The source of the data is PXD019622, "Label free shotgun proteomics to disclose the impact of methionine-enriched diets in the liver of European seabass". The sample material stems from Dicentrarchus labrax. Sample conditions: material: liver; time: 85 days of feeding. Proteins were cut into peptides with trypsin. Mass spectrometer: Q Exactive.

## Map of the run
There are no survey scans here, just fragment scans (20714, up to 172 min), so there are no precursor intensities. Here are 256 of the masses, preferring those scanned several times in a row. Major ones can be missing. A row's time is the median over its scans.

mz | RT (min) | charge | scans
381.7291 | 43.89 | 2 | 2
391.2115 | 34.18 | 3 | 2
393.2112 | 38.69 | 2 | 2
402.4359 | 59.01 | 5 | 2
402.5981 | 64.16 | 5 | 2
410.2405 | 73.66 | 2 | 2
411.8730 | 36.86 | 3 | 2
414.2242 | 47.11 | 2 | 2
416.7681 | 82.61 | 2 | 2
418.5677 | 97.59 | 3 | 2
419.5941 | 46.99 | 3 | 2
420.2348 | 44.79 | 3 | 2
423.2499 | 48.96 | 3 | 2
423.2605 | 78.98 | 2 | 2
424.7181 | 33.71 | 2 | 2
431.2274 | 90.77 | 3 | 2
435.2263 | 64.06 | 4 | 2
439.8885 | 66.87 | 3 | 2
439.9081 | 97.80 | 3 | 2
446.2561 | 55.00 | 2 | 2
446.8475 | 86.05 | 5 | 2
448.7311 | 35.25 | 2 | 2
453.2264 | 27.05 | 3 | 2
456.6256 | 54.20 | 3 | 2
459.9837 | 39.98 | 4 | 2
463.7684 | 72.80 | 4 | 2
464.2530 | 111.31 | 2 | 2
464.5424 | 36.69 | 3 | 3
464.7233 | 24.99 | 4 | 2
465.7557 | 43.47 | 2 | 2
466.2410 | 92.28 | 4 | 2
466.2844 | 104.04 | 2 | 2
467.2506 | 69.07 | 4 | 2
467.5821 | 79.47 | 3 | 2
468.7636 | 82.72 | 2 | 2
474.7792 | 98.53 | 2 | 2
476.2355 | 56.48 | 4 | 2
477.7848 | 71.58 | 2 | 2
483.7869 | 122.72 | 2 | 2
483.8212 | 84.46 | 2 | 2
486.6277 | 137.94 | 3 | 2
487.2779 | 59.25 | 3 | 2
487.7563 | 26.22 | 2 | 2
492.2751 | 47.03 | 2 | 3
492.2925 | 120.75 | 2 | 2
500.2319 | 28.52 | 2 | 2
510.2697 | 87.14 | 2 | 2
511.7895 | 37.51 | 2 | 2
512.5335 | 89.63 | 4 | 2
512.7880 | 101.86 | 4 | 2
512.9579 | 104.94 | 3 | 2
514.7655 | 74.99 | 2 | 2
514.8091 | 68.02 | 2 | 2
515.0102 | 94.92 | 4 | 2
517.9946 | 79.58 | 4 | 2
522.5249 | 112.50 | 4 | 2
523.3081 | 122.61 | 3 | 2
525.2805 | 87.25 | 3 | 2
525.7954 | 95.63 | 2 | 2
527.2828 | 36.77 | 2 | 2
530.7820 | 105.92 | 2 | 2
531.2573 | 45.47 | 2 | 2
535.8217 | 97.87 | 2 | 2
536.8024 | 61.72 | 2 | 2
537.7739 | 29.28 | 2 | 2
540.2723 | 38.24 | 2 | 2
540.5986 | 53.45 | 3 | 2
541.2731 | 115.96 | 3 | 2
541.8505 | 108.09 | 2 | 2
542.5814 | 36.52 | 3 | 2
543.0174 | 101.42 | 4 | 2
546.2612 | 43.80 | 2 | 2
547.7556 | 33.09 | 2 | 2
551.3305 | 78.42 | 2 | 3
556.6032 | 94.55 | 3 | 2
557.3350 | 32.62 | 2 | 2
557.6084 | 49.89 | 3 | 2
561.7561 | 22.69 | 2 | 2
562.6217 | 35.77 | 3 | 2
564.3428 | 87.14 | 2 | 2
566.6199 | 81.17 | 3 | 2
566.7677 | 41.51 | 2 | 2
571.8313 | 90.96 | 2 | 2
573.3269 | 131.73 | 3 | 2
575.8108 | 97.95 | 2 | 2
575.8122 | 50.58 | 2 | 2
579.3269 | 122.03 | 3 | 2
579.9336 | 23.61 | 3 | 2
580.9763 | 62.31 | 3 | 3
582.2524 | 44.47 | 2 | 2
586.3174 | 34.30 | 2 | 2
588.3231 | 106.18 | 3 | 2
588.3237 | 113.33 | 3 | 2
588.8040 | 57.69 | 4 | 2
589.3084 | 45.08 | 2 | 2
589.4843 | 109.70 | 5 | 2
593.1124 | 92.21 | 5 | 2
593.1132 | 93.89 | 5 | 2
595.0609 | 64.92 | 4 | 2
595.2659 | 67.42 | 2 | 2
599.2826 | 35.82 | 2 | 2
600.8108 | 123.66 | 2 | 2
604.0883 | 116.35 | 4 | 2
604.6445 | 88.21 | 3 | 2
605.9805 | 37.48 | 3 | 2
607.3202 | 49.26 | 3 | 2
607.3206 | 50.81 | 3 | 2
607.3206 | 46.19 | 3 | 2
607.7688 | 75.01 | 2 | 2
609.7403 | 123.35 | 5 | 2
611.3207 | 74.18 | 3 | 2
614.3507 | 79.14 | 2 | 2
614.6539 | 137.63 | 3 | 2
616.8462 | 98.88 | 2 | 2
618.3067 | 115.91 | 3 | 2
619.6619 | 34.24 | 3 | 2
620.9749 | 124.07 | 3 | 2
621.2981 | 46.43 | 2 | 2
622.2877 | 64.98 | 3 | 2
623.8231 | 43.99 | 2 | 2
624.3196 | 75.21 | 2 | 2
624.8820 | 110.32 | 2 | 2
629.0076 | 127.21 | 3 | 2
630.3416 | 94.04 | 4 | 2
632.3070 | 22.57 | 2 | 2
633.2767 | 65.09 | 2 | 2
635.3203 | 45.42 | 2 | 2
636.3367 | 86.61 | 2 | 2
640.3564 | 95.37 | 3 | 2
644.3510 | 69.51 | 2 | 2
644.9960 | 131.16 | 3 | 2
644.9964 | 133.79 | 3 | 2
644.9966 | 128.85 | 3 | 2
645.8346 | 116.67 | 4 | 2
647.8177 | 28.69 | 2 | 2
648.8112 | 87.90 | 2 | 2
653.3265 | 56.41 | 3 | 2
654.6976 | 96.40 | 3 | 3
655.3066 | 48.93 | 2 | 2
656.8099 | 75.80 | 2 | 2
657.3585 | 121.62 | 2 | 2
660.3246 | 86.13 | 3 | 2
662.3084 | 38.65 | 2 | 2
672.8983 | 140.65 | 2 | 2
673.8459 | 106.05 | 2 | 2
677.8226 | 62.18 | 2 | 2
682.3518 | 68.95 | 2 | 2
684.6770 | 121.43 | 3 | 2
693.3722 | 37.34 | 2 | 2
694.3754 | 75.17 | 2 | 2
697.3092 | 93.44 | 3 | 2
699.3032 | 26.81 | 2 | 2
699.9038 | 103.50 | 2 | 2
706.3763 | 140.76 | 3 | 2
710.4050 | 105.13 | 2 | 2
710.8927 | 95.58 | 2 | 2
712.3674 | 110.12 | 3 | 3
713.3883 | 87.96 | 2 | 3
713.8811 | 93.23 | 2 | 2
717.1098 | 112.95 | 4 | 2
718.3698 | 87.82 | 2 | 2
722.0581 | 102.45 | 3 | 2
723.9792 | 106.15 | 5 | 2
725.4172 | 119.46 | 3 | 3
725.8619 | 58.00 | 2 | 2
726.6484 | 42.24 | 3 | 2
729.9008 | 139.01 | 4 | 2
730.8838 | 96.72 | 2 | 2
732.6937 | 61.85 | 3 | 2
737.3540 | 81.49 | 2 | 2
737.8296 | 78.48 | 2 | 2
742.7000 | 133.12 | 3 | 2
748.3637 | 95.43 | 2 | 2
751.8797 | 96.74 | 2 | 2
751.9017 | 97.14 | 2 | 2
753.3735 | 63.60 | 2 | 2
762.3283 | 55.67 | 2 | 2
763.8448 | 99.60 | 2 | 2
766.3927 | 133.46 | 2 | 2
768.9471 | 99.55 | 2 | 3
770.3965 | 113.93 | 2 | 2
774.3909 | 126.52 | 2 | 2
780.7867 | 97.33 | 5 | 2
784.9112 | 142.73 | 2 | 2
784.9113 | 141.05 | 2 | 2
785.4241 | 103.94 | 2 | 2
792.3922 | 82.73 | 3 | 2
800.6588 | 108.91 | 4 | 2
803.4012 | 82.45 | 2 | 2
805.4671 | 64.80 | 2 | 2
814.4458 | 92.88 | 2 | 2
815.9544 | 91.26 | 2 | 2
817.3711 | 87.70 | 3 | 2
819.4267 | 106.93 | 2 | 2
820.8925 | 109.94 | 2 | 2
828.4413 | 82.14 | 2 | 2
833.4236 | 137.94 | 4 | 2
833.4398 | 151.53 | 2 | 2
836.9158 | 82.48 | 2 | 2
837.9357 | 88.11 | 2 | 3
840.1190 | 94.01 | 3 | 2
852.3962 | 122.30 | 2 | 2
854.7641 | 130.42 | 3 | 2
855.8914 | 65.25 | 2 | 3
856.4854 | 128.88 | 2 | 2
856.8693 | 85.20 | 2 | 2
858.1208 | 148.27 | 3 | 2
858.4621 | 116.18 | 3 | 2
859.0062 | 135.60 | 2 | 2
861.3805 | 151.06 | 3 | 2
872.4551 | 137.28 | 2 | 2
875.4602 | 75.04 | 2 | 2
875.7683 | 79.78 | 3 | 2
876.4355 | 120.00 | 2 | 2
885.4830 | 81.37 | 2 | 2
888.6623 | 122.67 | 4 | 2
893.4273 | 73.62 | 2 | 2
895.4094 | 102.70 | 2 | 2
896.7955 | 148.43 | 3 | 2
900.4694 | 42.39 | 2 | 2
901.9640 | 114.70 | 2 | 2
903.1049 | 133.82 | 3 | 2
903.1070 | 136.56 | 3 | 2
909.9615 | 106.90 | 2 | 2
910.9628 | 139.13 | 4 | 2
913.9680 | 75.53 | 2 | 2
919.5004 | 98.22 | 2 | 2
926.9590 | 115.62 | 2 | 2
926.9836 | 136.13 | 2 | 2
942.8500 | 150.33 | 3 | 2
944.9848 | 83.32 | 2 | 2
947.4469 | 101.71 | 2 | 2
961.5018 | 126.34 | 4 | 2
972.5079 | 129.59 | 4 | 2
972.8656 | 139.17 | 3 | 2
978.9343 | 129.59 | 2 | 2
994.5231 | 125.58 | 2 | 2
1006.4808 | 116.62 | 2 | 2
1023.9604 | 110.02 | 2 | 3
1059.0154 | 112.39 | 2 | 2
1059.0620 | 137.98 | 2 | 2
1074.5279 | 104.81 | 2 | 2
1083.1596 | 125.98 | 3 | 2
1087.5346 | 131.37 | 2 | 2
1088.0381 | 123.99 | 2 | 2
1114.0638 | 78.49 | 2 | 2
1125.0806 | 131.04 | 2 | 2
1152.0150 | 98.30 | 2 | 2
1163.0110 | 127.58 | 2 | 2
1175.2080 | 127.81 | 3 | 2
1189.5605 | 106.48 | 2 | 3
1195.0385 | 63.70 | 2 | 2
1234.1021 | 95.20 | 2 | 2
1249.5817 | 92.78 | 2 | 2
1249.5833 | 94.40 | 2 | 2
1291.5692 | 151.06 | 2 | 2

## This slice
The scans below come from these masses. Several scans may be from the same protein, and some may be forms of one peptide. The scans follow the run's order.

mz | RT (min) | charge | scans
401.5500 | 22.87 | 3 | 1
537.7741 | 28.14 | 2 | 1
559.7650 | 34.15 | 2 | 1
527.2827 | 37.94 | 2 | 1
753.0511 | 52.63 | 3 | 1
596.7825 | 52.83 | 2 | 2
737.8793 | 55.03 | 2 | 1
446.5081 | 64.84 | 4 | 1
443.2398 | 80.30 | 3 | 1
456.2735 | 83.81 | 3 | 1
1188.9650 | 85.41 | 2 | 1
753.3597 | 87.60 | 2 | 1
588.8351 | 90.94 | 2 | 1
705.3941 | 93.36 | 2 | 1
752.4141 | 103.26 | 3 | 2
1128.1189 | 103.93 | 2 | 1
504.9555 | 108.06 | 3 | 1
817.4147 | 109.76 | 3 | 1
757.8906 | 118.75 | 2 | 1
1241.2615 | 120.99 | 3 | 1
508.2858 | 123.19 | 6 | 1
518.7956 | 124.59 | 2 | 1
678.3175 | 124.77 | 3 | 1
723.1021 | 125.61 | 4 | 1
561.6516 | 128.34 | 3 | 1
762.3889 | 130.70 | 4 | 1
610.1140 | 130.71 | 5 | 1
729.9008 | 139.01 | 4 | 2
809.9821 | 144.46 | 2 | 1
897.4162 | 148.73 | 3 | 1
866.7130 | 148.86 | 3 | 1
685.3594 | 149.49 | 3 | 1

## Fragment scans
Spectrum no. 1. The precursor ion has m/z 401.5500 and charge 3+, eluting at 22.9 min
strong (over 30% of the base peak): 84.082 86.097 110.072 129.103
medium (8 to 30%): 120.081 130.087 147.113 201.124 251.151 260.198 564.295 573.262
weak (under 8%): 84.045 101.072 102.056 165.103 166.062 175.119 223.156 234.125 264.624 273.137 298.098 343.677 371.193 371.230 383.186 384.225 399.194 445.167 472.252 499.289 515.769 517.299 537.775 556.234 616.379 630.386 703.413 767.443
Fragment assignments: 147.113 [y1] | 260.198 [y2] | 517.299 [y4] | 630.386 [y5] | 767.443 [y6] | 384.225 [y6^2+] | 537.775 [y8^2+] | 573.262 [b4] | 343.677 [b5^2+] | 129.103 [y1-H2O] | 130.087 [y1-NH3] | 371.230 [y3-H2O] | 499.289 [y4-H2O] | 556.234 [b4-NH3] | 399.194 [b6-NH3^2+] | 223.156 [HI-CO internal] | 251.151 [HI internal] | 298.098 [C(cam)H internal] | 371.193 [IQE internal] | 445.167 [FC(cam)H internal] | 84.045 [immonium E-H2O] | 84.082 [immonium K-NH3] | 86.097 [immonium L/I] | 101.072 [immonium Q] | 102.056 [immonium E] | 110.072 [immonium H] | 120.081 [immonium F]
Candidate: KFC(cam)HIQELK - almost certain
From: Cytosolic fatty-acid binding proteins domain-containing protein (A0A8C4E9B1)

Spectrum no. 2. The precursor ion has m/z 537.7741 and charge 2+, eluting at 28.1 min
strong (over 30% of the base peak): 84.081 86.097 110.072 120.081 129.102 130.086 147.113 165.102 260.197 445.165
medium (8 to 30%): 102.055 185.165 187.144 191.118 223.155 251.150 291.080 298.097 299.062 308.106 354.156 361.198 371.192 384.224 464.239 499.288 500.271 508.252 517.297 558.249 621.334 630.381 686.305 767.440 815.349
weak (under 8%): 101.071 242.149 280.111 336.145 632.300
Compared with scan 1, this peptide measures about 128.09 Da lighter. Recurring here: scan 1's y1, y2, y4, y5, y6 and y6^2+. Shifted by that mass: scan 1's b4 to 445.165 (b3 here).
Fragment assignments: 147.113 [y1] | 260.197 [y2] | 517.297 [y4] | 630.381 [y5] | 767.440 [y6] | 384.224 [y6^2+] | 464.239 [y7^2+] | 308.106 [b2] | 445.165 [b3] | 558.249 [b4] | 686.305 [b5] | 815.349 [b6] | 129.102 [y1-H2O] | 130.086 [y1-NH3] | 499.288 [y4-H2O] | 500.271 [y4-NH3] | 280.111 [a2] | 223.155 [HI-CO internal] | 242.149 [IQ internal] | 251.150 [HI internal] | 298.097 [C(cam)H internal] | 371.192 [IQE internal] | 508.252 [HIQE internal] | 84.081 [immonium K-NH3] | 86.097 [immonium L/I] | 101.071 [immonium Q] | 102.055 [immonium E] | 110.072 [immonium H] | 120.081 [immonium F]
Candidate: FC(cam)HIQELK - almost certain
From: Cytosolic fatty-acid binding proteins domain-containing protein (A0A8C4E9B1)

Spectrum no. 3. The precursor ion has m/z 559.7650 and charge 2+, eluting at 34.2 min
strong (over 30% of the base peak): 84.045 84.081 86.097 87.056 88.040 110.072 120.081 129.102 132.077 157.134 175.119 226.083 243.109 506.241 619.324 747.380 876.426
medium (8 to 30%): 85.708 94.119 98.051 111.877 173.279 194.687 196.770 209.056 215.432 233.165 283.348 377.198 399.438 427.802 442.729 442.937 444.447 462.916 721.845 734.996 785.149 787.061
Fragment assignments: 175.119 [y1] | 377.198 [y3] | 506.241 [y4] | 619.324 [y5] | 747.380 [y7] | 876.426 [y8] | 243.109 [b2] | 226.083 [b2-NH3] | 87.056 [a1] | 84.045 [immonium E-H2O] | 86.097 [immonium L/I]
Candidate: NQEGALEMAR - almost certain
From: Uncharacterized protein (myg1, A0A8C4F4U6)

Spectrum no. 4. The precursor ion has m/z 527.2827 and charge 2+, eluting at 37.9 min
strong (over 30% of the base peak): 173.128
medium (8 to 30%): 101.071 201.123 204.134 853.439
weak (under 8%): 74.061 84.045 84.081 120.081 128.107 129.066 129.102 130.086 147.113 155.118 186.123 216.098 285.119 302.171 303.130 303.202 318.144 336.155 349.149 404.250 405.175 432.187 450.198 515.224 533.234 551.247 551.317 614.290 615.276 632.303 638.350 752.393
Fragment assignments: 147.113 [y1] | 204.134 [y2] | 303.202 [y3] | 404.250 [y4] | 551.317 [y5] | 638.350 [y6] | 752.393 [y7] | 853.439 [y8] | 201.123 [b2] | 302.171 [b3] | 129.102 [y1-H2O] | 130.086 [y1-NH3] | 186.123 [y2-H2O] | 632.303 [b6-H2O] | 74.061 [a1] | 173.128 [a2] | 216.098 [TN internal] | 285.119 [TNS-H2O internal] | 303.130 [TNS internal] | 318.144 [SFT-H2O internal] | 336.155 [SFT internal] | 349.149 [NSF internal] | 450.198 [TNSF internal] | 84.081 [immonium K-NH3] | 120.081 [immonium F]
Candidate: TVTNSFTVGK - almost certain
From: Cytosolic fatty-acid binding proteins domain-containing protein (A0A8C4E9B1)

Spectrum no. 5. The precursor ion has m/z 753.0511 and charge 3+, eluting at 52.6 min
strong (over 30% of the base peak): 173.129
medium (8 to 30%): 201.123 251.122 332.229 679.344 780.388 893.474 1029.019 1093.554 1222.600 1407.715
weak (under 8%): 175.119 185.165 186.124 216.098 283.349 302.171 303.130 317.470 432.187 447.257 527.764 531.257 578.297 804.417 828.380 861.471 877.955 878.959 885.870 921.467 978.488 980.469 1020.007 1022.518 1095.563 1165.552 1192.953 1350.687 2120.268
Compared with scan 4, the neutral mass is about 1203.58 Da heavier. Shared peaks include that scan's b2 and b3. Moved by the same mass: that scan's y1 to 1350.687 (y12 here), y2 to 1407.715 (y13 here).
Fragment assignments: 332.229 [y3] | 447.257 [y4] | 578.297 [y5] | 679.344 [y6] | 780.388 [y7] | 893.474 [y8] | 1022.518 [y9] | 1093.554 [y10] | 1222.600 [y11] | 1350.687 [y12] | 1407.715 [y13] | 804.417 [y15^2+] | 877.955 [y16^2+] | 921.467 [y17^2+] | 978.488 [y18^2+] | 1029.019 [y19^2+] | 201.123 [b2] | 302.171 [b3] | 1020.007 [y19-H2O^2+] | 173.129 [a2] | 186.124 [GK internal] | 216.098 [TN internal] | 303.130 [TNS internal]
Candidate: TVTNSFTVGKEAEITTMDGKK - almost certain
From: Cytosolic fatty-acid binding proteins domain-containing protein (A0A8C4E9B1)

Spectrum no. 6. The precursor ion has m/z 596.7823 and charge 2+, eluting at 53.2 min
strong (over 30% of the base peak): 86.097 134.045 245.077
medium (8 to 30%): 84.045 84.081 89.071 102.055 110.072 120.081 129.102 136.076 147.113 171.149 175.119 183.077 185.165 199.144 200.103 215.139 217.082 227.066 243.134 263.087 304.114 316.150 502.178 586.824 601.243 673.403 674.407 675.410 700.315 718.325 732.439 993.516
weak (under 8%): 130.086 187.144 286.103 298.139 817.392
Fragment assignments: no ion series assigned
Candidate: unassigned

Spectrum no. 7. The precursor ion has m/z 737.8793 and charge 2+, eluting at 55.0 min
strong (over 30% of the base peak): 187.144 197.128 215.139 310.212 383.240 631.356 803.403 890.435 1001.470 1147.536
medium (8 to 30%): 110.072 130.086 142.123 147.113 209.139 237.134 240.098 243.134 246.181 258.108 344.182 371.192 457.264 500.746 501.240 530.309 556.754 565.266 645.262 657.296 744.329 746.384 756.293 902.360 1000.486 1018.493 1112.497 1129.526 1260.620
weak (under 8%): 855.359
Fragment assignments: 147.113 [y1] | 246.181 [y2] | 383.240 [y3] | 530.309 [y4] | 631.356 [y5] | 746.384 [y6] | 803.403 [y7] | 890.435 [y8] | 1018.493 [y9] | 1147.536 [y10] | 1260.620 [y11] | 215.139 [b2] | 457.264 [b4] | 130.086 [y1-NH3] | 1000.486 [y9-H2O] | 1001.470 [y9-NH3] | 500.746 [y9-H2O^2+] | 501.240 [y9-NH3^2+] | 1129.526 [y10-H2O] | 565.266 [y10-H2O^2+] | 197.128 [b2-H2O] | 310.212 [b3-H2O] | 187.144 [a2] | 209.139 [HV-CO internal] | 237.134 [HV internal] | 240.098 [EQ-H2O internal] | 243.134 [IE internal] | 258.108 [EQ internal] | 344.182 [TIE internal] | 371.192 [IEQ internal] | 110.072 [immonium H]
Candidate: ITIEQSGDTFHVK - almost certain
From: Cellular retinoic acid-binding protein 1 (IGFBP, W8FWJ4)

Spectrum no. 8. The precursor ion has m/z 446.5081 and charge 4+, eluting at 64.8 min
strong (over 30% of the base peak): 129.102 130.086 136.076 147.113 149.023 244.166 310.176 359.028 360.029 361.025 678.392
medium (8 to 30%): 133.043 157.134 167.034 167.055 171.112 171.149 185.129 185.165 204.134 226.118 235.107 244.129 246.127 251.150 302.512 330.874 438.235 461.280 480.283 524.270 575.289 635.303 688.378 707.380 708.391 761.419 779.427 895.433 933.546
Fragment assignments: 147.113 [y1] | 310.176 [y2] | 524.270 [y4] | 461.280 [b8^2+] | 129.102 [y1-H2O] | 130.086 [y1-NH3] | 635.303 [y5-NH3] | 171.112 [a2] | 136.076 [immonium Y]
Candidate: PTDKPLRLPLQDVYK - highly likely
From: Elongation factor 1-alpha (LOC127358272, A0A8C4GTH8)

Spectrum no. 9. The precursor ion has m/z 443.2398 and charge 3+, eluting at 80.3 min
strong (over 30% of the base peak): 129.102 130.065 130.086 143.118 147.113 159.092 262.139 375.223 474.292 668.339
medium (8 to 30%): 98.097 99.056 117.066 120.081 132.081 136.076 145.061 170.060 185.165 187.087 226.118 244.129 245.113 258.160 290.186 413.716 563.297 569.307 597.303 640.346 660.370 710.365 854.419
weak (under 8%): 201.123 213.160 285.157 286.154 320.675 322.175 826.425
Fragment assignments: 147.113 [y1] | 262.139 [y2] | 375.223 [y3] | 474.292 [y4] | 660.370 [y5] | 597.303 [b5] | 668.339 [b6] | 854.419 [b7] | 129.102 [y1-H2O] | 130.086 [y1-NH3] | 244.129 [y2-H2O] | 245.113 [y2-NH3] | 322.175 [y5-NH3^2+] | 569.307 [a5] | 640.346 [a6] | 826.425 [a7] | 185.165 [VL-CO internal] | 213.160 [VL internal] | 258.160 [WV-CO internal] | 286.154 [WV internal] | 120.081 [immonium F] | 159.092 [immonium W]
Candidate: SSFKFAWVLDK - almost certain
From: a variant or close relative of Elongation factor 1-alpha (LOC127358272, A0A8C4GTH8)

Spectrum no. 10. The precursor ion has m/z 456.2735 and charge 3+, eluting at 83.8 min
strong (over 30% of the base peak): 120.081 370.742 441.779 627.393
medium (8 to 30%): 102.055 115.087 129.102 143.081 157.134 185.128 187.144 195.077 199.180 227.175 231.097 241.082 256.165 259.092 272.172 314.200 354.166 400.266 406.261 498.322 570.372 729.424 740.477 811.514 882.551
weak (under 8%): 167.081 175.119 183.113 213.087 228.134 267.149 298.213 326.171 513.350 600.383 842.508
Fragment assignments: 175.119 [y1] | 272.172 [y2] | 400.266 [y3] | 513.350 [y4] | 570.372 [y5] | 627.393 [y6] | 314.200 [y6^2+] | 740.477 [y7] | 370.742 [y7^2+] | 811.514 [y8] | 406.261 [y8^2+] | 882.551 [y9] | 441.779 [y9^2+] | 498.322 [y10^2+] | 259.092 [b2] | 241.082 [b2-H2O] | 354.166 [b3-H2O] | 102.055 [a1] | 231.097 [a2] | 115.087 [AA-CO internal] | 143.081 [AA internal] | 157.134 [IA-CO internal] | 185.128 [IA internal] | 199.180 [LI-CO internal] | 227.175 [LI internal] | 228.134 [LGG internal] | 256.165 [IAA internal] | 298.213 [LIA internal]
Candidate: EELIAALGGIKPR - almost certain
From: Collagen type VI alpha 3 chain (A0A8C4H2E7)

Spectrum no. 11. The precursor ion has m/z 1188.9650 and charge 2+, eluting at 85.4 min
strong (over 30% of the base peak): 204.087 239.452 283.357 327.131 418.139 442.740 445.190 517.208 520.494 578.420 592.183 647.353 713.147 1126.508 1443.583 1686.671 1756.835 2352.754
Fragment assignments: 647.353 [y5] | 1126.508 [y9] | 1443.583 [y12] | 1686.671 [y14] | 418.139 [b4] | 517.208 [EC(cam)LN internal]
Candidate: AGC(cam)EC(cam)LNESDDC(cam)GFDNC(cam)LIK - highly likely
From: Thioredoxin-like protein 1 (txnl1, A0A8C4DQ79)

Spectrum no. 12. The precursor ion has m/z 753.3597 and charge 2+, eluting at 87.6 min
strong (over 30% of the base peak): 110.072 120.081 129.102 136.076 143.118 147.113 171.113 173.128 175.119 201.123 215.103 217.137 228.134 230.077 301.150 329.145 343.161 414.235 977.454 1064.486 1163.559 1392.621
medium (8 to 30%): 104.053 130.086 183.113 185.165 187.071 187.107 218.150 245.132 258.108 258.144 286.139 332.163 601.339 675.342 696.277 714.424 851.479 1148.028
Fragment assignments: no ion series assigned
Candidate: not identified

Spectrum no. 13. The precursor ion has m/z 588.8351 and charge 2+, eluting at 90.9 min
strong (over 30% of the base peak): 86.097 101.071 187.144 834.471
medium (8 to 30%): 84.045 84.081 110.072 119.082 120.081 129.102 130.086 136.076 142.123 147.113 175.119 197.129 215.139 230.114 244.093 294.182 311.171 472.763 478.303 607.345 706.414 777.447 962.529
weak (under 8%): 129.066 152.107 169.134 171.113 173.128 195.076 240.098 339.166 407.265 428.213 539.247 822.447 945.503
Fragment assignments: 147.113 [y1] | 294.182 [y2] | 407.265 [y3] | 478.303 [y4] | 607.345 [y5] | 706.414 [y6] | 777.447 [y7] | 834.471 [y8] | 962.529 [y9] | 215.139 [b2] | 129.102 [y1-H2O] | 130.086 [y1-NH3] | 945.503 [y9-NH3] | 472.763 [y9-H2O^2+] | 197.129 [b2-H2O] | 187.144 [a2] | 129.066 [GA internal] | 171.113 [AV internal] | 230.114 [TQ internal] | 84.045 [immonium E-H2O] | 84.081 [immonium K-NH3] | 86.097 [immonium L/I] | 101.071 [immonium Q] | 120.081 [immonium F]
Candidate: LTQGAVEALFK - almost certain
From: Replication protein A subunit (LOC127364283, A0A8C4IKX8)

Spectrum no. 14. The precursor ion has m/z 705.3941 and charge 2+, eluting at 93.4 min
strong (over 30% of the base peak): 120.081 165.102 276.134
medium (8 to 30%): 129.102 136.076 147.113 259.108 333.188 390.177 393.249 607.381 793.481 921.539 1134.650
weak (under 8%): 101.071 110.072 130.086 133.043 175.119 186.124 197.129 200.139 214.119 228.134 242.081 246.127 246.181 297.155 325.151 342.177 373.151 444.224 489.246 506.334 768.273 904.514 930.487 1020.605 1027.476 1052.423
Fragment assignments: 147.113 [y1] | 246.181 [y2] | 393.249 [y3] | 506.334 [y4] | 607.381 [y5] | 793.481 [y7] | 921.539 [y8] | 1020.605 [y9] | 1134.650 [y10] | 276.134 [b2] | 390.177 [b3] | 489.246 [b4] | 129.102 [y1-H2O] | 130.086 [y1-NH3] | 904.514 [y8-NH3] | 259.108 [b2-NH3] | 373.151 [b3-NH3] | 186.124 [NV-CO internal] | 200.139 [VQ-CO internal] | 214.119 [NV internal] | 228.134 [VQ internal] | 342.177 [QNV internal] | 101.071 [immonium Q] | 120.081 [immonium F]
Candidate: FQNVQSVTLFVK - almost certain
From: Thioredoxin-like protein 1 (txnl1, A0A8C4DQ79)

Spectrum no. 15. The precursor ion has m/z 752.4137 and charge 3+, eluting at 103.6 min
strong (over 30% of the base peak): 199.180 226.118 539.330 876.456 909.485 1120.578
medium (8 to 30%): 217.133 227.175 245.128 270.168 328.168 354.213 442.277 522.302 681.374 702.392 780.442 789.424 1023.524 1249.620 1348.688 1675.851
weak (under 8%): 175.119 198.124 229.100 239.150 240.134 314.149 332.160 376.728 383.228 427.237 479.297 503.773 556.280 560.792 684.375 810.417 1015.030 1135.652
Fragment assignments: 175.119 [y1] | 442.277 [y4] | 539.330 [y5] | 270.168 [y5^2+] | 702.392 [y6] | 789.424 [y7] | 876.456 [y8] | 1023.524 [y9] | 1120.578 [y10] | 560.792 [y10^2+] | 1249.620 [y11] | 1348.688 [y12] | 1675.851 [y15] | 1015.030 [y18^2+] | 227.175 [b2] | 1135.652 [b10] | 522.302 [y5-NH3] | 199.180 [a2] | 198.124 [PQ-CO internal] | 217.133 [PF-CO internal] | 226.118 [PQ internal] | 229.100 [PM internal] | 245.128 [PF internal] | 314.149 [PFS-H2O internal] | 328.168 [PMV internal] | 332.160 [PFS internal] | 354.213 [PQK internal] | 427.237 [PMVV internal] | 556.280 [PMVVE internal] | 681.374 [PQKPMV internal]
Candidate: LIPQKPMVVEPFSSYPPLGR - almost certain
From: Elongation factor 1-alpha (LOC127358272, A0A8C4GTH8)

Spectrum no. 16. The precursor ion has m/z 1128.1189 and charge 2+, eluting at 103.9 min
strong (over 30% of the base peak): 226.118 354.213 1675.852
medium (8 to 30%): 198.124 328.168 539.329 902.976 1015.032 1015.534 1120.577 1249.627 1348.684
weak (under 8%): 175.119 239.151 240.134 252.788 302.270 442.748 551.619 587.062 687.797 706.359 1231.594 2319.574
Same neutral mass as scan 15, in a different charge state and at about the same time. Shared peaks include that scan's y1, y5, y10, y11, y12, y15 and y18^2+.
Fragment assignments: 175.119 [y1] | 539.329 [y5] | 1120.577 [y10] | 1249.627 [y11] | 1348.684 [y12] | 1675.852 [y15] | 1015.032 [y18^2+] | 198.124 [PQ-CO internal] | 226.118 [PQ internal] | 328.168 [PMV internal] | 354.213 [PQK internal] | 1015.534 [y18^2+ M+1]
Candidate: LIPQKPMVVEPFSSYPPLGR - highly likely
From: Elongation factor 1-alpha (LOC127358272, A0A8C4GTH8)

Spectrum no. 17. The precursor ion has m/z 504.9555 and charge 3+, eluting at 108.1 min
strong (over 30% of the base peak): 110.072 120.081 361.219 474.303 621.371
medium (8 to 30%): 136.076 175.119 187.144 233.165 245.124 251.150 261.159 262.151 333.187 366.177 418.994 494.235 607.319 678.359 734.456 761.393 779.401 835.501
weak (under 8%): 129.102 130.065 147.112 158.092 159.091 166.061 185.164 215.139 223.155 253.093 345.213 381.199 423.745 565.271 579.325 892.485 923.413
Fragment assignments: 175.119 [y1] | 262.151 [y2] | 361.219 [y3] | 474.303 [y4] | 621.371 [y5] | 734.456 [y6] | 835.501 [y7] | 251.150 [b2] | 366.177 [b3] | 494.235 [b5] | 607.319 [b6] | 678.359 [b7] | 779.401 [b8] | 892.485 [b9] | 158.092 [y1-NH3] | 245.124 [y2-NH3] | 761.393 [b8-H2O] | 381.199 [b8-H2O^2+] | 223.155 [a2] | 579.325 [a6] | 187.144 [TL-CO internal] | 215.139 [TL internal] | 233.165 [LF-CO internal] | 253.093 [HD internal] | 261.159 [LF internal] | 110.072 [immonium H] | 120.081 [immonium F]
Candidate: LHDAGIATLFLVSR - almost certain
From: Collagen type VI alpha 3 chain (A0A8C4H2E7)

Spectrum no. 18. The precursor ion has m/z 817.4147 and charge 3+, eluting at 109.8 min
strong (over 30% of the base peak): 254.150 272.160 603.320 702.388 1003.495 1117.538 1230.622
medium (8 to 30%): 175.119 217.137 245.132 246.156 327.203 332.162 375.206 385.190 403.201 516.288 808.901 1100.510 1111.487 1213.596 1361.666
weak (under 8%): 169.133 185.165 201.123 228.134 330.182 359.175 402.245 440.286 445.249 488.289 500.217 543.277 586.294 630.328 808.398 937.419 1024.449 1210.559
Fragment assignments: 175.119 [y1] | 937.419 [y9] | 1024.449 [y10] | 1111.487 [y11] | 1210.559 [y12] | 543.277 [b5]
Candidate: KEEGVPQFLIVVSSGSSTDDISR - highly likely
From: Collagen type VI alpha 3 chain (A0A8C4H2E7)
Further peaks fit a co-eluting peptide: ASLMLNWDVSNGVAR (2+), giving 246.156 [y2] | 272.160 [b3] | 402.245 [y4] | 403.201 [b4] | 516.288 [b5] | 603.320 [y6] | 630.328 [b6] | 702.388 [y7] | 1003.495 [y9] | 1117.538 [b10] | 1230.622 [y11] | 1361.666 [y12]

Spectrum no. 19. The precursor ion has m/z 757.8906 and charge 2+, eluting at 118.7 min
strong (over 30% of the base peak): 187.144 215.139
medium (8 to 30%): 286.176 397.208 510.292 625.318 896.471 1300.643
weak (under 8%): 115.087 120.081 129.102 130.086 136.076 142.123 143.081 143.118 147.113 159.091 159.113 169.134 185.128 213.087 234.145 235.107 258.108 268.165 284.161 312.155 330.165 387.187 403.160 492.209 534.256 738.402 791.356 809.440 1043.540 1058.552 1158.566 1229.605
Fragment assignments: 147.113 [y1] | 234.145 [y2] | 397.208 [y3] | 510.292 [y4] | 625.318 [y5] | 738.402 [y6] | 809.440 [y7] | 896.471 [y8] | 1043.540 [y9] | 1158.566 [y10] | 1229.605 [y11] | 1300.643 [y12] | 215.139 [b2] | 286.176 [b3] | 129.102 [y1-H2O] | 130.086 [y1-NH3] | 268.165 [b3-H2O] | 187.144 [a2] | 115.087 [AA-CO internal] | 143.081 [AA internal] | 185.128 [IA internal] | 235.107 [FS internal] | 258.108 [AAD internal] | 387.187 [SALD internal] | 120.081 [immonium F] | 136.076 [immonium Y]
Candidate: TIAADFSALDIYSK - almost certain
From: Hydroxysteroid (17-beta) dehydrogenase 12b (hsd17b12b, A0A8C4IB38)

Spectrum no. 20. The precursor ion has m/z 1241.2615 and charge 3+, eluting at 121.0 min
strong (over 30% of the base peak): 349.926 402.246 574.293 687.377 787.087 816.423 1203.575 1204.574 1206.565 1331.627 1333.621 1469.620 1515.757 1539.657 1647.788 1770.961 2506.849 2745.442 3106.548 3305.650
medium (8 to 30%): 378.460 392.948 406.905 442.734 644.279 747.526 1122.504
Fragment assignments: 402.246 [y3] | 574.293 [y5] | 687.377 [y6] | 816.423 [y7] | 1203.575 [y11] | 1331.627 [y12] | 1515.757 [y14] | 1122.504 [b9] | 1647.788 [b14] | 1204.574 [y11 M+1]
Candidate: QWHENQIADVQAQVSQNTEALQGAQMEIGDLNR - highly likely
From: Keratin 18b (LOC127372203, A0A8C4E1D4) (or a close relative)

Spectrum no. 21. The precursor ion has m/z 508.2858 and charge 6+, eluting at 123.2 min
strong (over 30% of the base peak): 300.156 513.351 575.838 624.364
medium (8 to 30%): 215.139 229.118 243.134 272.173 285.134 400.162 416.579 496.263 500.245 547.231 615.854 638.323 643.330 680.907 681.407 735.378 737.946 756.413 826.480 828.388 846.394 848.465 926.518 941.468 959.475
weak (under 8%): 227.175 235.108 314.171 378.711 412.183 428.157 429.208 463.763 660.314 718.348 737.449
Fragment assignments: 513.351 [y4] | 826.480 [y7] | 575.838 [y10^2+] | 624.364 [y11^2+] | 416.579 [y11^3+] | 680.907 [y12^2+] | 737.449 [y13^2+] | 429.208 [b4] | 500.245 [b5] | 846.394 [b9] | 959.475 [b10] | 615.854 [y11-NH3^2+] | 412.183 [b4-NH3] | 285.134 [b6-H2O^2+] | 828.388 [b9-H2O] | 941.468 [b10-H2O] | 215.139 [TL internal] | 227.175 [LL internal] | 229.118 [LD internal] | 243.134 [LE internal] | 300.156 [ALD internal] | 314.171 [LEA internal] | 638.323 [PARPTD internal] | 681.407 [y12^2+ M+1] | 737.946 [y13^2+ M+1]
Candidate: KEGNASGTTLLEALDAILPPARPTDKPLR - highly likely
From: Elongation factor 1-alpha (LOC127358272, A0A8C4GTH8)
Further peaks fit a co-eluting peptide: FHDFLGNSWGILFSHPR (4+), giving 272.173 [y2] | 400.162 [b3] | 496.263 [y4] | 547.231 [b4] | 643.330 [y5] | 660.314 [b5] | 756.413 [y6] | 926.518 [y8]

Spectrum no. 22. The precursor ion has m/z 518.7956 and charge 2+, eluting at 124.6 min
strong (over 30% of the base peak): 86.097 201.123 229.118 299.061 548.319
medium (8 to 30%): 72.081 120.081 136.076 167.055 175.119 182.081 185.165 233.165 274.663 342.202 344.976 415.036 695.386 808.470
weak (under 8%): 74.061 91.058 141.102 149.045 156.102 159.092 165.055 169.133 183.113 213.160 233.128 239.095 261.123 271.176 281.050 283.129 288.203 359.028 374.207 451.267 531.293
Fragment assignments: 175.119 [y1] | 288.203 [y2] | 451.267 [y3] | 548.319 [y4] | 274.663 [y4^2+] | 695.386 [y5] | 808.470 [y6] | 229.118 [b2] | 342.202 [b3] | 271.176 [y2-NH3] | 531.293 [y4-NH3] | 201.123 [a2] | 233.128 [PY-CO internal] | 261.123 [PY internal] | 374.207 [PYI internal] | 86.097 [immonium L/I] | 120.081 [immonium F] | 136.076 [immonium Y]
Candidate: DILFPYIR - almost certain
From: Enolase-phosphatase E1 (ENOPH1, A0A8C4HQV4)

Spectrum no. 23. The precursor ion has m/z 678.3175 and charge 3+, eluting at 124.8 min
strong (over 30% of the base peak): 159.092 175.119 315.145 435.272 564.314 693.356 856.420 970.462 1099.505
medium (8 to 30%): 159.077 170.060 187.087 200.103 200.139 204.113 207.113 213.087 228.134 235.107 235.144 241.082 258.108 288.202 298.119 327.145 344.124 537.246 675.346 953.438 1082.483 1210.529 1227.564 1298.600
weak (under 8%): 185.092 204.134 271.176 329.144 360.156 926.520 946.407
Fragment assignments: 175.119 [y1] | 288.202 [y2] | 435.272 [y3] | 564.314 [y4] | 693.356 [y5] | 856.420 [y6] | 970.462 [y7] | 1099.505 [y8] | 1227.564 [y9] | 1298.600 [y10] | 159.077 [b2] | 271.176 [y2-NH3] | 675.346 [y5-H2O] | 953.438 [y7-NH3] | 1082.483 [y8-NH3] | 1210.529 [y9-NH3] | 327.145 [b3-H2O] | 200.103 [AQ internal] | 200.139 [QV-CO internal] | 207.113 [YA-CO internal] | 228.134 [QV internal] | 235.107 [YA internal] | 258.108 [QE internal] | 315.145 [WQ internal] | 329.144 [AQE internal] | 159.092 [immonium W]
Candidate: GTWQVYAQENYEEFLR - almost certain
From: Cytosolic fatty-acid binding proteins domain-containing protein (A0A8C4E9B1)

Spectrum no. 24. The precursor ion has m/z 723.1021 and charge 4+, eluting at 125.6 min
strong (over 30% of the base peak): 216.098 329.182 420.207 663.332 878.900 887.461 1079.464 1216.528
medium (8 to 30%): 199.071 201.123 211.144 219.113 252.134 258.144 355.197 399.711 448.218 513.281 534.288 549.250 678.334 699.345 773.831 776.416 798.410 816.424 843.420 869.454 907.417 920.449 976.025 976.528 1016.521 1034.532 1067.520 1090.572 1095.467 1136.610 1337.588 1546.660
Fragment assignments: 420.207 [y4] | 549.250 [y5] | 907.417 [y8] | 1079.464 [y10] | 1216.528 [y11] | 1546.660 [y14] | 773.831 [y14^2+] | 878.900 [y16^2+] | 448.218 [b4] | 816.424 [b8] | 887.461 [b9] | 1034.532 [b10] | 258.144 [y2-H2O] | 699.345 [b7-H2O] | 798.410 [b8-H2O] | 869.454 [b9-H2O] | 1016.521 [b10-H2O] | 201.123 [TV internal] | 211.144 [PI internal] | 219.113 [AF internal] | 355.197 [PISG internal] | 678.334 [PISGWH internal]
Candidate: IGYNPATVAFVPISGWHGDNMLEGSEK - more likely than not / IGYNPATVAFVPISGWHGDNMLEASDK - less likely
The evidence is split between these peptides.
From: Elongation factor 1-alpha (LOC127358272, A0A8C4GTH8), if the peptide is right

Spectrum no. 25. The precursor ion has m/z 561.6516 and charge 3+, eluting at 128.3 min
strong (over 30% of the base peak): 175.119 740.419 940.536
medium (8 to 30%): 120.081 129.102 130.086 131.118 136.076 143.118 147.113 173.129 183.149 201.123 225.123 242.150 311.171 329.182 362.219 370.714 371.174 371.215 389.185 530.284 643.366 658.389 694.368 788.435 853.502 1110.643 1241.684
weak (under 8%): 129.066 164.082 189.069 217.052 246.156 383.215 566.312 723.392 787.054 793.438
Fragment assignments: 175.119 [y1] | 246.156 [y2] | 383.215 [y3] | 530.284 [y4] | 643.366 [y5] | 740.419 [y6] | 370.714 [y6^2+] | 853.502 [y7] | 940.536 [y8] | 1110.643 [y10] | 1241.684 [y11] | 242.150 [b2] | 329.182 [b3] | 723.392 [y6-NH3] | 225.123 [b2-NH3] | 311.171 [b3-H2O] | 173.129 [SI-CO internal] | 189.069 [MG internal] | 201.123 [SI internal] | 389.185 [SIMG internal] | 566.312 [PLFHA internal] | 120.081 [immonium F]
Candidate: LQSIMGISLPLFHAR - almost certain
From: Acyltransferase (mogat2, A0A8C4ENT1)

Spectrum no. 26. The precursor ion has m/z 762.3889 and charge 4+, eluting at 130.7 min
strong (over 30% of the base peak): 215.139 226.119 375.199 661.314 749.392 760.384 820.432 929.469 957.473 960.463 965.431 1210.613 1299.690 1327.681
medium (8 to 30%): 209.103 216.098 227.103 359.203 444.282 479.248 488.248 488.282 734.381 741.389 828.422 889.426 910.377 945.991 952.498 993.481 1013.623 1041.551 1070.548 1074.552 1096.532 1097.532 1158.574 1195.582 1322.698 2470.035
Fragment assignments: 375.199 [y4] | 488.282 [y5] | 749.392 [y8] | 820.432 [y9] | 479.248 [y10^2+] | 741.389 [b7] | 828.422 [b8] | 1070.548 [b10] | 1327.681 [b13] | 929.469 [b27^3+] | 1299.690 [y13-NH3]
Candidate: GVRDEALSELSGIKDC(cam)IFVHAGGFIGGNK - highly likely
From: Uncharacterized protein (myg1, A0A8C4F4U6)

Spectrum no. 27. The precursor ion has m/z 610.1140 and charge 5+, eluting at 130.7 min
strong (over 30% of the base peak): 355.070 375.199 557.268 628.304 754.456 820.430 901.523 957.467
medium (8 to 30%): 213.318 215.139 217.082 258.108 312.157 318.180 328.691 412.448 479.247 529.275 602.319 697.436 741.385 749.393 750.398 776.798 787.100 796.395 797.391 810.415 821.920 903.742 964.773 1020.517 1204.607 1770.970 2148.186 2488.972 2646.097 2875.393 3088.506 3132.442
The same neutral mass as scan 26, in a different charge state and at about the same time. Shared peaks include scan 26's b7, y4, y8, y9 and y10^2+.
Fragment assignments: 318.180 [y3] | 375.199 [y4] | 749.393 [y8] | 820.430 [y9] | 479.247 [y10^2+] | 602.319 [y12^2+] | 796.395 [y15^2+] | 557.268 [b5] | 628.304 [b6] | 741.385 [b7] | 957.467 [b9] | 810.415 [b8-H2O] | 529.275 [a5] | 217.082 [SE internal]
Candidate: GVRDEALSELSGIKDC(cam)IFVHAGGFIGGNK - highly likely
From: Uncharacterized protein (myg1, A0A8C4F4U6)

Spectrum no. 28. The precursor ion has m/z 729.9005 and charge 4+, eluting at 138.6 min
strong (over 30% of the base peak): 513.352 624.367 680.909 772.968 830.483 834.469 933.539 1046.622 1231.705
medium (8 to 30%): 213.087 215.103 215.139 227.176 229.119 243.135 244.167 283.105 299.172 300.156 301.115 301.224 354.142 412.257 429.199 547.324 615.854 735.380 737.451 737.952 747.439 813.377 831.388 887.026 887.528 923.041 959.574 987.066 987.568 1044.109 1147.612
Relative to scan 21, this peptide measures about 128.10 Da lighter. The peaks in common include scan 21's y4, y11^2+, y12^2+ and y13^2+. Moved by the same mass: scan 21's b4 to 301.115 (b3 here), b10 to 831.388 (b9 here).
Fragment assignments: 513.352 [y4] | 624.367 [y11^2+] | 680.909 [y12^2+] | 737.451 [y13^2+] | 772.968 [y14^2+] | 830.483 [y15^2+] | 887.026 [y16^2+] | 987.066 [y18^2+] | 301.115 [b3] | 831.388 [b9] | 615.854 [y11-NH3^2+] | 283.105 [b3-H2O] | 354.142 [b4-H2O] | 813.377 [b9-H2O] | 215.139 [TL internal] | 229.119 [LD internal] | 243.135 [LE internal] | 300.156 [ALD internal] | 429.199 [EALD internal] | 737.952 [y13^2+ M+1] | 887.528 [y16^2+ M+1] | 987.568 [y18^2+ M+1]
Candidate: EGNASGTTLLEALDAILPPARPTDKPLR - highly likely
From: Elongation factor 1-alpha (LOC127358272, A0A8C4GTH8)
Further peaks fit a co-eluting peptide: LIGQIVSSITASLR (2+), giving 227.176 [b2] | 412.257 [b4] | 547.324 [y5] | 747.439 [y7] | 834.469 [y8] | 933.539 [y9] | 1046.622 [y10] | 1231.705 [y12]

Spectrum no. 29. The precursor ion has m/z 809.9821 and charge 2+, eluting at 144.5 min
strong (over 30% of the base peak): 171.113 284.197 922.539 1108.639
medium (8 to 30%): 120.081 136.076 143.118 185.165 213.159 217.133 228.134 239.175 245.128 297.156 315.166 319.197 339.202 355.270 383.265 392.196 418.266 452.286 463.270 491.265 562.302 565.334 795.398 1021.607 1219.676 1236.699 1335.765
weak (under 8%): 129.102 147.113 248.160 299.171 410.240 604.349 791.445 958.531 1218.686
Fragment assignments: 147.113 [y1] | 248.160 [y2] | 319.197 [y3] | 418.266 [y4] | 565.334 [y5] | 922.539 [y8] | 1021.607 [y9] | 1108.639 [y10] | 1236.699 [y11] | 1335.765 [y12] | 171.113 [b2] | 284.197 [b3] | 383.265 [b4] | 129.102 [y1-H2O] | 791.445 [y7-H2O] | 1218.686 [y11-H2O] | 1219.676 [y11-NH3] | 143.118 [a2] | 355.270 [a4] | 185.165 [IV-CO internal] | 213.159 [IV internal] | 217.133 [PF-CO internal] | 228.134 [VQ internal] | 245.128 [PF internal] | 297.156 [VQS-H2O internal] | 315.166 [VQS internal] | 392.196 [PFF internal] | 491.265 [PFFV internal] | 562.302 [PFFVA internal] | 120.081 [immonium F]
Candidate: GIIVQSVLPFFVATK - almost certain
From: Hydroxysteroid (17-beta) dehydrogenase 12b (hsd17b12b, A0A8C4IB38)

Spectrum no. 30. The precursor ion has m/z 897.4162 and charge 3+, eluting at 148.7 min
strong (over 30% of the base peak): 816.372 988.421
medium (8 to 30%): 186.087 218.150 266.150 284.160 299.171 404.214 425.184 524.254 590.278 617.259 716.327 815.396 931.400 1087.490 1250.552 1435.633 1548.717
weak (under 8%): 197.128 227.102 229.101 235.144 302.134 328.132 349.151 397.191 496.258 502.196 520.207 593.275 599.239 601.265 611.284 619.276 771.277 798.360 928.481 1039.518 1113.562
Fragment assignments: no ion series assigned
Candidate: not identified

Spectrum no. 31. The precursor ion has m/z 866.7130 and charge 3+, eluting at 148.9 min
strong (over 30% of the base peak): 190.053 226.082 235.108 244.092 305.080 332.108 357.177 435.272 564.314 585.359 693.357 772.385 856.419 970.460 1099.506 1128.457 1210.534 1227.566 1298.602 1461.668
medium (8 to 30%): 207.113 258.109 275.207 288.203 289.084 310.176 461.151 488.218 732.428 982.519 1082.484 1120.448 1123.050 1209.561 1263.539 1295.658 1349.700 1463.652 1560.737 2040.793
Relative to scan 23, this peptide measures about 565.19 Da heavier. The peaks in common include that scan's y3, y4, y5, y6, y7, y8, y9 and y10.
Fragment assignments: 288.203 [y2] | 435.272 [y3] | 564.314 [y4] | 693.357 [y5] | 856.419 [y6] | 970.460 [y7] | 1099.506 [y8] | 1227.566 [y9] | 1298.602 [y10] | 1461.668 [y11] | 1560.737 [y12] | 190.053 [b1] | 305.080 [b2] | 1082.484 [y8-NH3] | 1209.561 [y9-H2O] | 1210.534 [y9-NH3] | 1120.448 [b9-NH3] | 207.113 [YA-CO internal] | 226.082 [EN-H2O internal] | 235.108 [YA internal] | 244.092 [EN internal] | 258.109 [QE internal]
Candidate: (ac)-M(ox)DFNGTWQVYAQENYEEFLR - almost certain
From: Cytosolic fatty-acid binding proteins domain-containing protein (A0A8C4E9B1)

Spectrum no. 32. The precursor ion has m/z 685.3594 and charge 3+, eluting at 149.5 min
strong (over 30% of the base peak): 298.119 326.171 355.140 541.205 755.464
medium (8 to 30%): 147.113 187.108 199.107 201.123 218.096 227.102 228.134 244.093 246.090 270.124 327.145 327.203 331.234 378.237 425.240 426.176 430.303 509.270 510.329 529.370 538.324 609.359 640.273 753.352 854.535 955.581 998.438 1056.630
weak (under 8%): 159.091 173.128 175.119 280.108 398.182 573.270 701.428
Fragment assignments: 147.113 [y1] | 331.234 [y3] | 430.303 [y4] | 529.370 [y5] | 755.464 [y7] | 378.237 [y7^2+] | 854.535 [y8] | 955.581 [y9] | 1056.630 [y10] | 298.119 [b2] | 355.140 [b3] | 426.176 [b4] | 541.205 [b5] | 640.273 [b6] | 753.352 [b7] | 998.438 [b9] | 201.123 [y2-NH3] | 280.108 [b2-H2O] | 270.124 [a2] | 327.145 [a3] | 398.182 [a4] | 199.107 [PE-CO internal] | 218.096 [NM-CO internal] | 227.102 [PE internal] | 228.134 [IN internal] | 244.093 [GAD internal] | 246.090 [NM internal] | 326.171 [VPE internal] | 327.203 [VIN internal] | 425.240 [VPEV internal] | 538.324 [PEVVL internal] | 609.359 [PEVVLA internal] | 159.091 [immonium W]
Candidate: (pyro)-QWGADVINMTTVPEVVLAK - almost certain
From: Purine nucleoside phosphorylase (A0A8C4EDW4)

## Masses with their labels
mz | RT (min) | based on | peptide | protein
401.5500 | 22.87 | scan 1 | KFC(cam)HIQELK | Cytosolic fatty-acid binding proteins domain-containing protein (A0A8C4E9B1)
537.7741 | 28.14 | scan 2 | FC(cam)HIQELK | Cytosolic fatty-acid binding proteins domain-containing protein (A0A8C4E9B1)
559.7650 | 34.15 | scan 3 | NQEGALEMAR | myg1
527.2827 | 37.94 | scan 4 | TVTNSFTVGK | Cytosolic fatty-acid binding proteins domain-containing protein (A0A8C4E9B1)
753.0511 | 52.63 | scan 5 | TVTNSFTVGKEAEITTMDGKK | Cytosolic fatty-acid binding proteins domain-containing protein (A0A8C4E9B1)
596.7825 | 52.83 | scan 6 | no label | -
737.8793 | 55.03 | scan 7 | ITIEQSGDTFHVK | IGFBP
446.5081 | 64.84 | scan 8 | PTDKPLRLPLQDVYK | Elongation factor 1-alpha (A0A8C4GTH8)
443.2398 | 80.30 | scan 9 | SSFKFAWVLDK | a variant or close relative of Elongation factor 1-alpha (A0A8C4GTH8)
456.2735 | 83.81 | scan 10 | EELIAALGGIKPR | Collagen type VI alpha 3 chain (A0A8C4H2E7)
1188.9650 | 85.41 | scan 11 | AGC(cam)EC(cam)LNESDDC(cam)GFDNC(cam)LIK | txnl1
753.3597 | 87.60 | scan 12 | no label | -
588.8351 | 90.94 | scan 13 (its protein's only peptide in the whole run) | LTQGAVEALFK | Replication protein A subunit (A0A8C4IKX8) (rests on one peptide)
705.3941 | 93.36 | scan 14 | FQNVQSVTLFVK | txnl1
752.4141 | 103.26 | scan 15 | LIPQKPMVVEPFSSYPPLGR | Elongation factor 1-alpha (A0A8C4GTH8)
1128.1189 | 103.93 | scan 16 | LIPQKPMVVEPFSSYPPLGR | Elongation factor 1-alpha (A0A8C4GTH8)
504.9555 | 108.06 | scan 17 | LHDAGIATLFLVSR | Collagen type VI alpha 3 chain (A0A8C4H2E7)
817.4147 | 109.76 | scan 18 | KEEGVPQFLIVVSSGSSTDDISR | Collagen type VI alpha 3 chain (A0A8C4H2E7)
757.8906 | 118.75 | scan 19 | TIAADFSALDIYSK | hsd17b12b
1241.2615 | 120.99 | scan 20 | QWHENQIADVQAQVSQNTEALQGAQMEIGDLNR | Keratin 18b (A0A8C4E1D4) (or a close relative)
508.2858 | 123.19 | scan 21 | KEGNASGTTLLEALDAILPPARPTDKPLR | Elongation factor 1-alpha (A0A8C4GTH8)
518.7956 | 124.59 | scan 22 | DILFPYIR | ENOPH1
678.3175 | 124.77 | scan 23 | GTWQVYAQENYEEFLR | Cytosolic fatty-acid binding proteins domain-containing protein (A0A8C4E9B1)
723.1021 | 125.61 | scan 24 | IGYNPATVAFVPISGWHGDNMLEGSEK (uncertain) | Elongation factor 1-alpha (A0A8C4GTH8), if the peptide is right
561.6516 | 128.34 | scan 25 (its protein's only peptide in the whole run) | LQSIMGISLPLFHAR | mogat2 (rests on one peptide)
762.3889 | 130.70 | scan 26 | GVRDEALSELSGIKDC(cam)IFVHAGGFIGGNK | myg1
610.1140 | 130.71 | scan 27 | GVRDEALSELSGIKDC(cam)IFVHAGGFIGGNK | myg1
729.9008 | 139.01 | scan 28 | EGNASGTTLLEALDAILPPARPTDKPLR | Elongation factor 1-alpha (A0A8C4GTH8)
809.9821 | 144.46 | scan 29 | GIIVQSVLPFFVATK | hsd17b12b
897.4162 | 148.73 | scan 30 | no label | -
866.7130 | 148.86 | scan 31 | (ac)-M(ox)DFNGTWQVYAQENYEEFLR | Cytosolic fatty-acid binding proteins domain-containing protein (A0A8C4E9B1)
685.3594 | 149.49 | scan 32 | (pyro)-QWGADVINMTTVPEVVLAK | Purine nucleoside phosphorylase (A0A8C4EDW4)

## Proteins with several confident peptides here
- Scans 1, 2, 4, 5, 23 and 31: 6 peptides of Cytosolic fatty-acid binding proteins domain-containing protein (A0A8C4E9B1). These scans cover residues 35-54, 92-112 and 130-138 of its 189 residues.
- Scans 3, 26 and 27: 2 peptides of Uncharacterized protein (myg1, A0A8C4F4U6). These scans cover residues 346-384 of its 399 residues.
- Scans 8, 9, 15, 16, 21 and 28: 5 peptides of Elongation factor 1-alpha (LOC127358272, A0A8C4GTH8) or of its close relatives. Scan 24 may belong here too.
- Scans 10, 17 and 18: 3 peptides of Collagen type VI alpha 3 chain (A0A8C4H2E7). These scans cover residues 294-306, 936-958 and 2343-2356 of its 2961 residues.
- Scans 11 and 14: 2 peptides of Thioredoxin-like protein 1 (txnl1, A0A8C4DQ79). These scans cover residues 133-152 and 238-249 of its 308 residues.
- Scans 19 and 29: 2 peptides of Hydroxysteroid (17-beta) dehydrogenase 12b (hsd17b12b, A0A8C4IB38). These scans cover residues 110-123 and 230-244 of its 358 residues.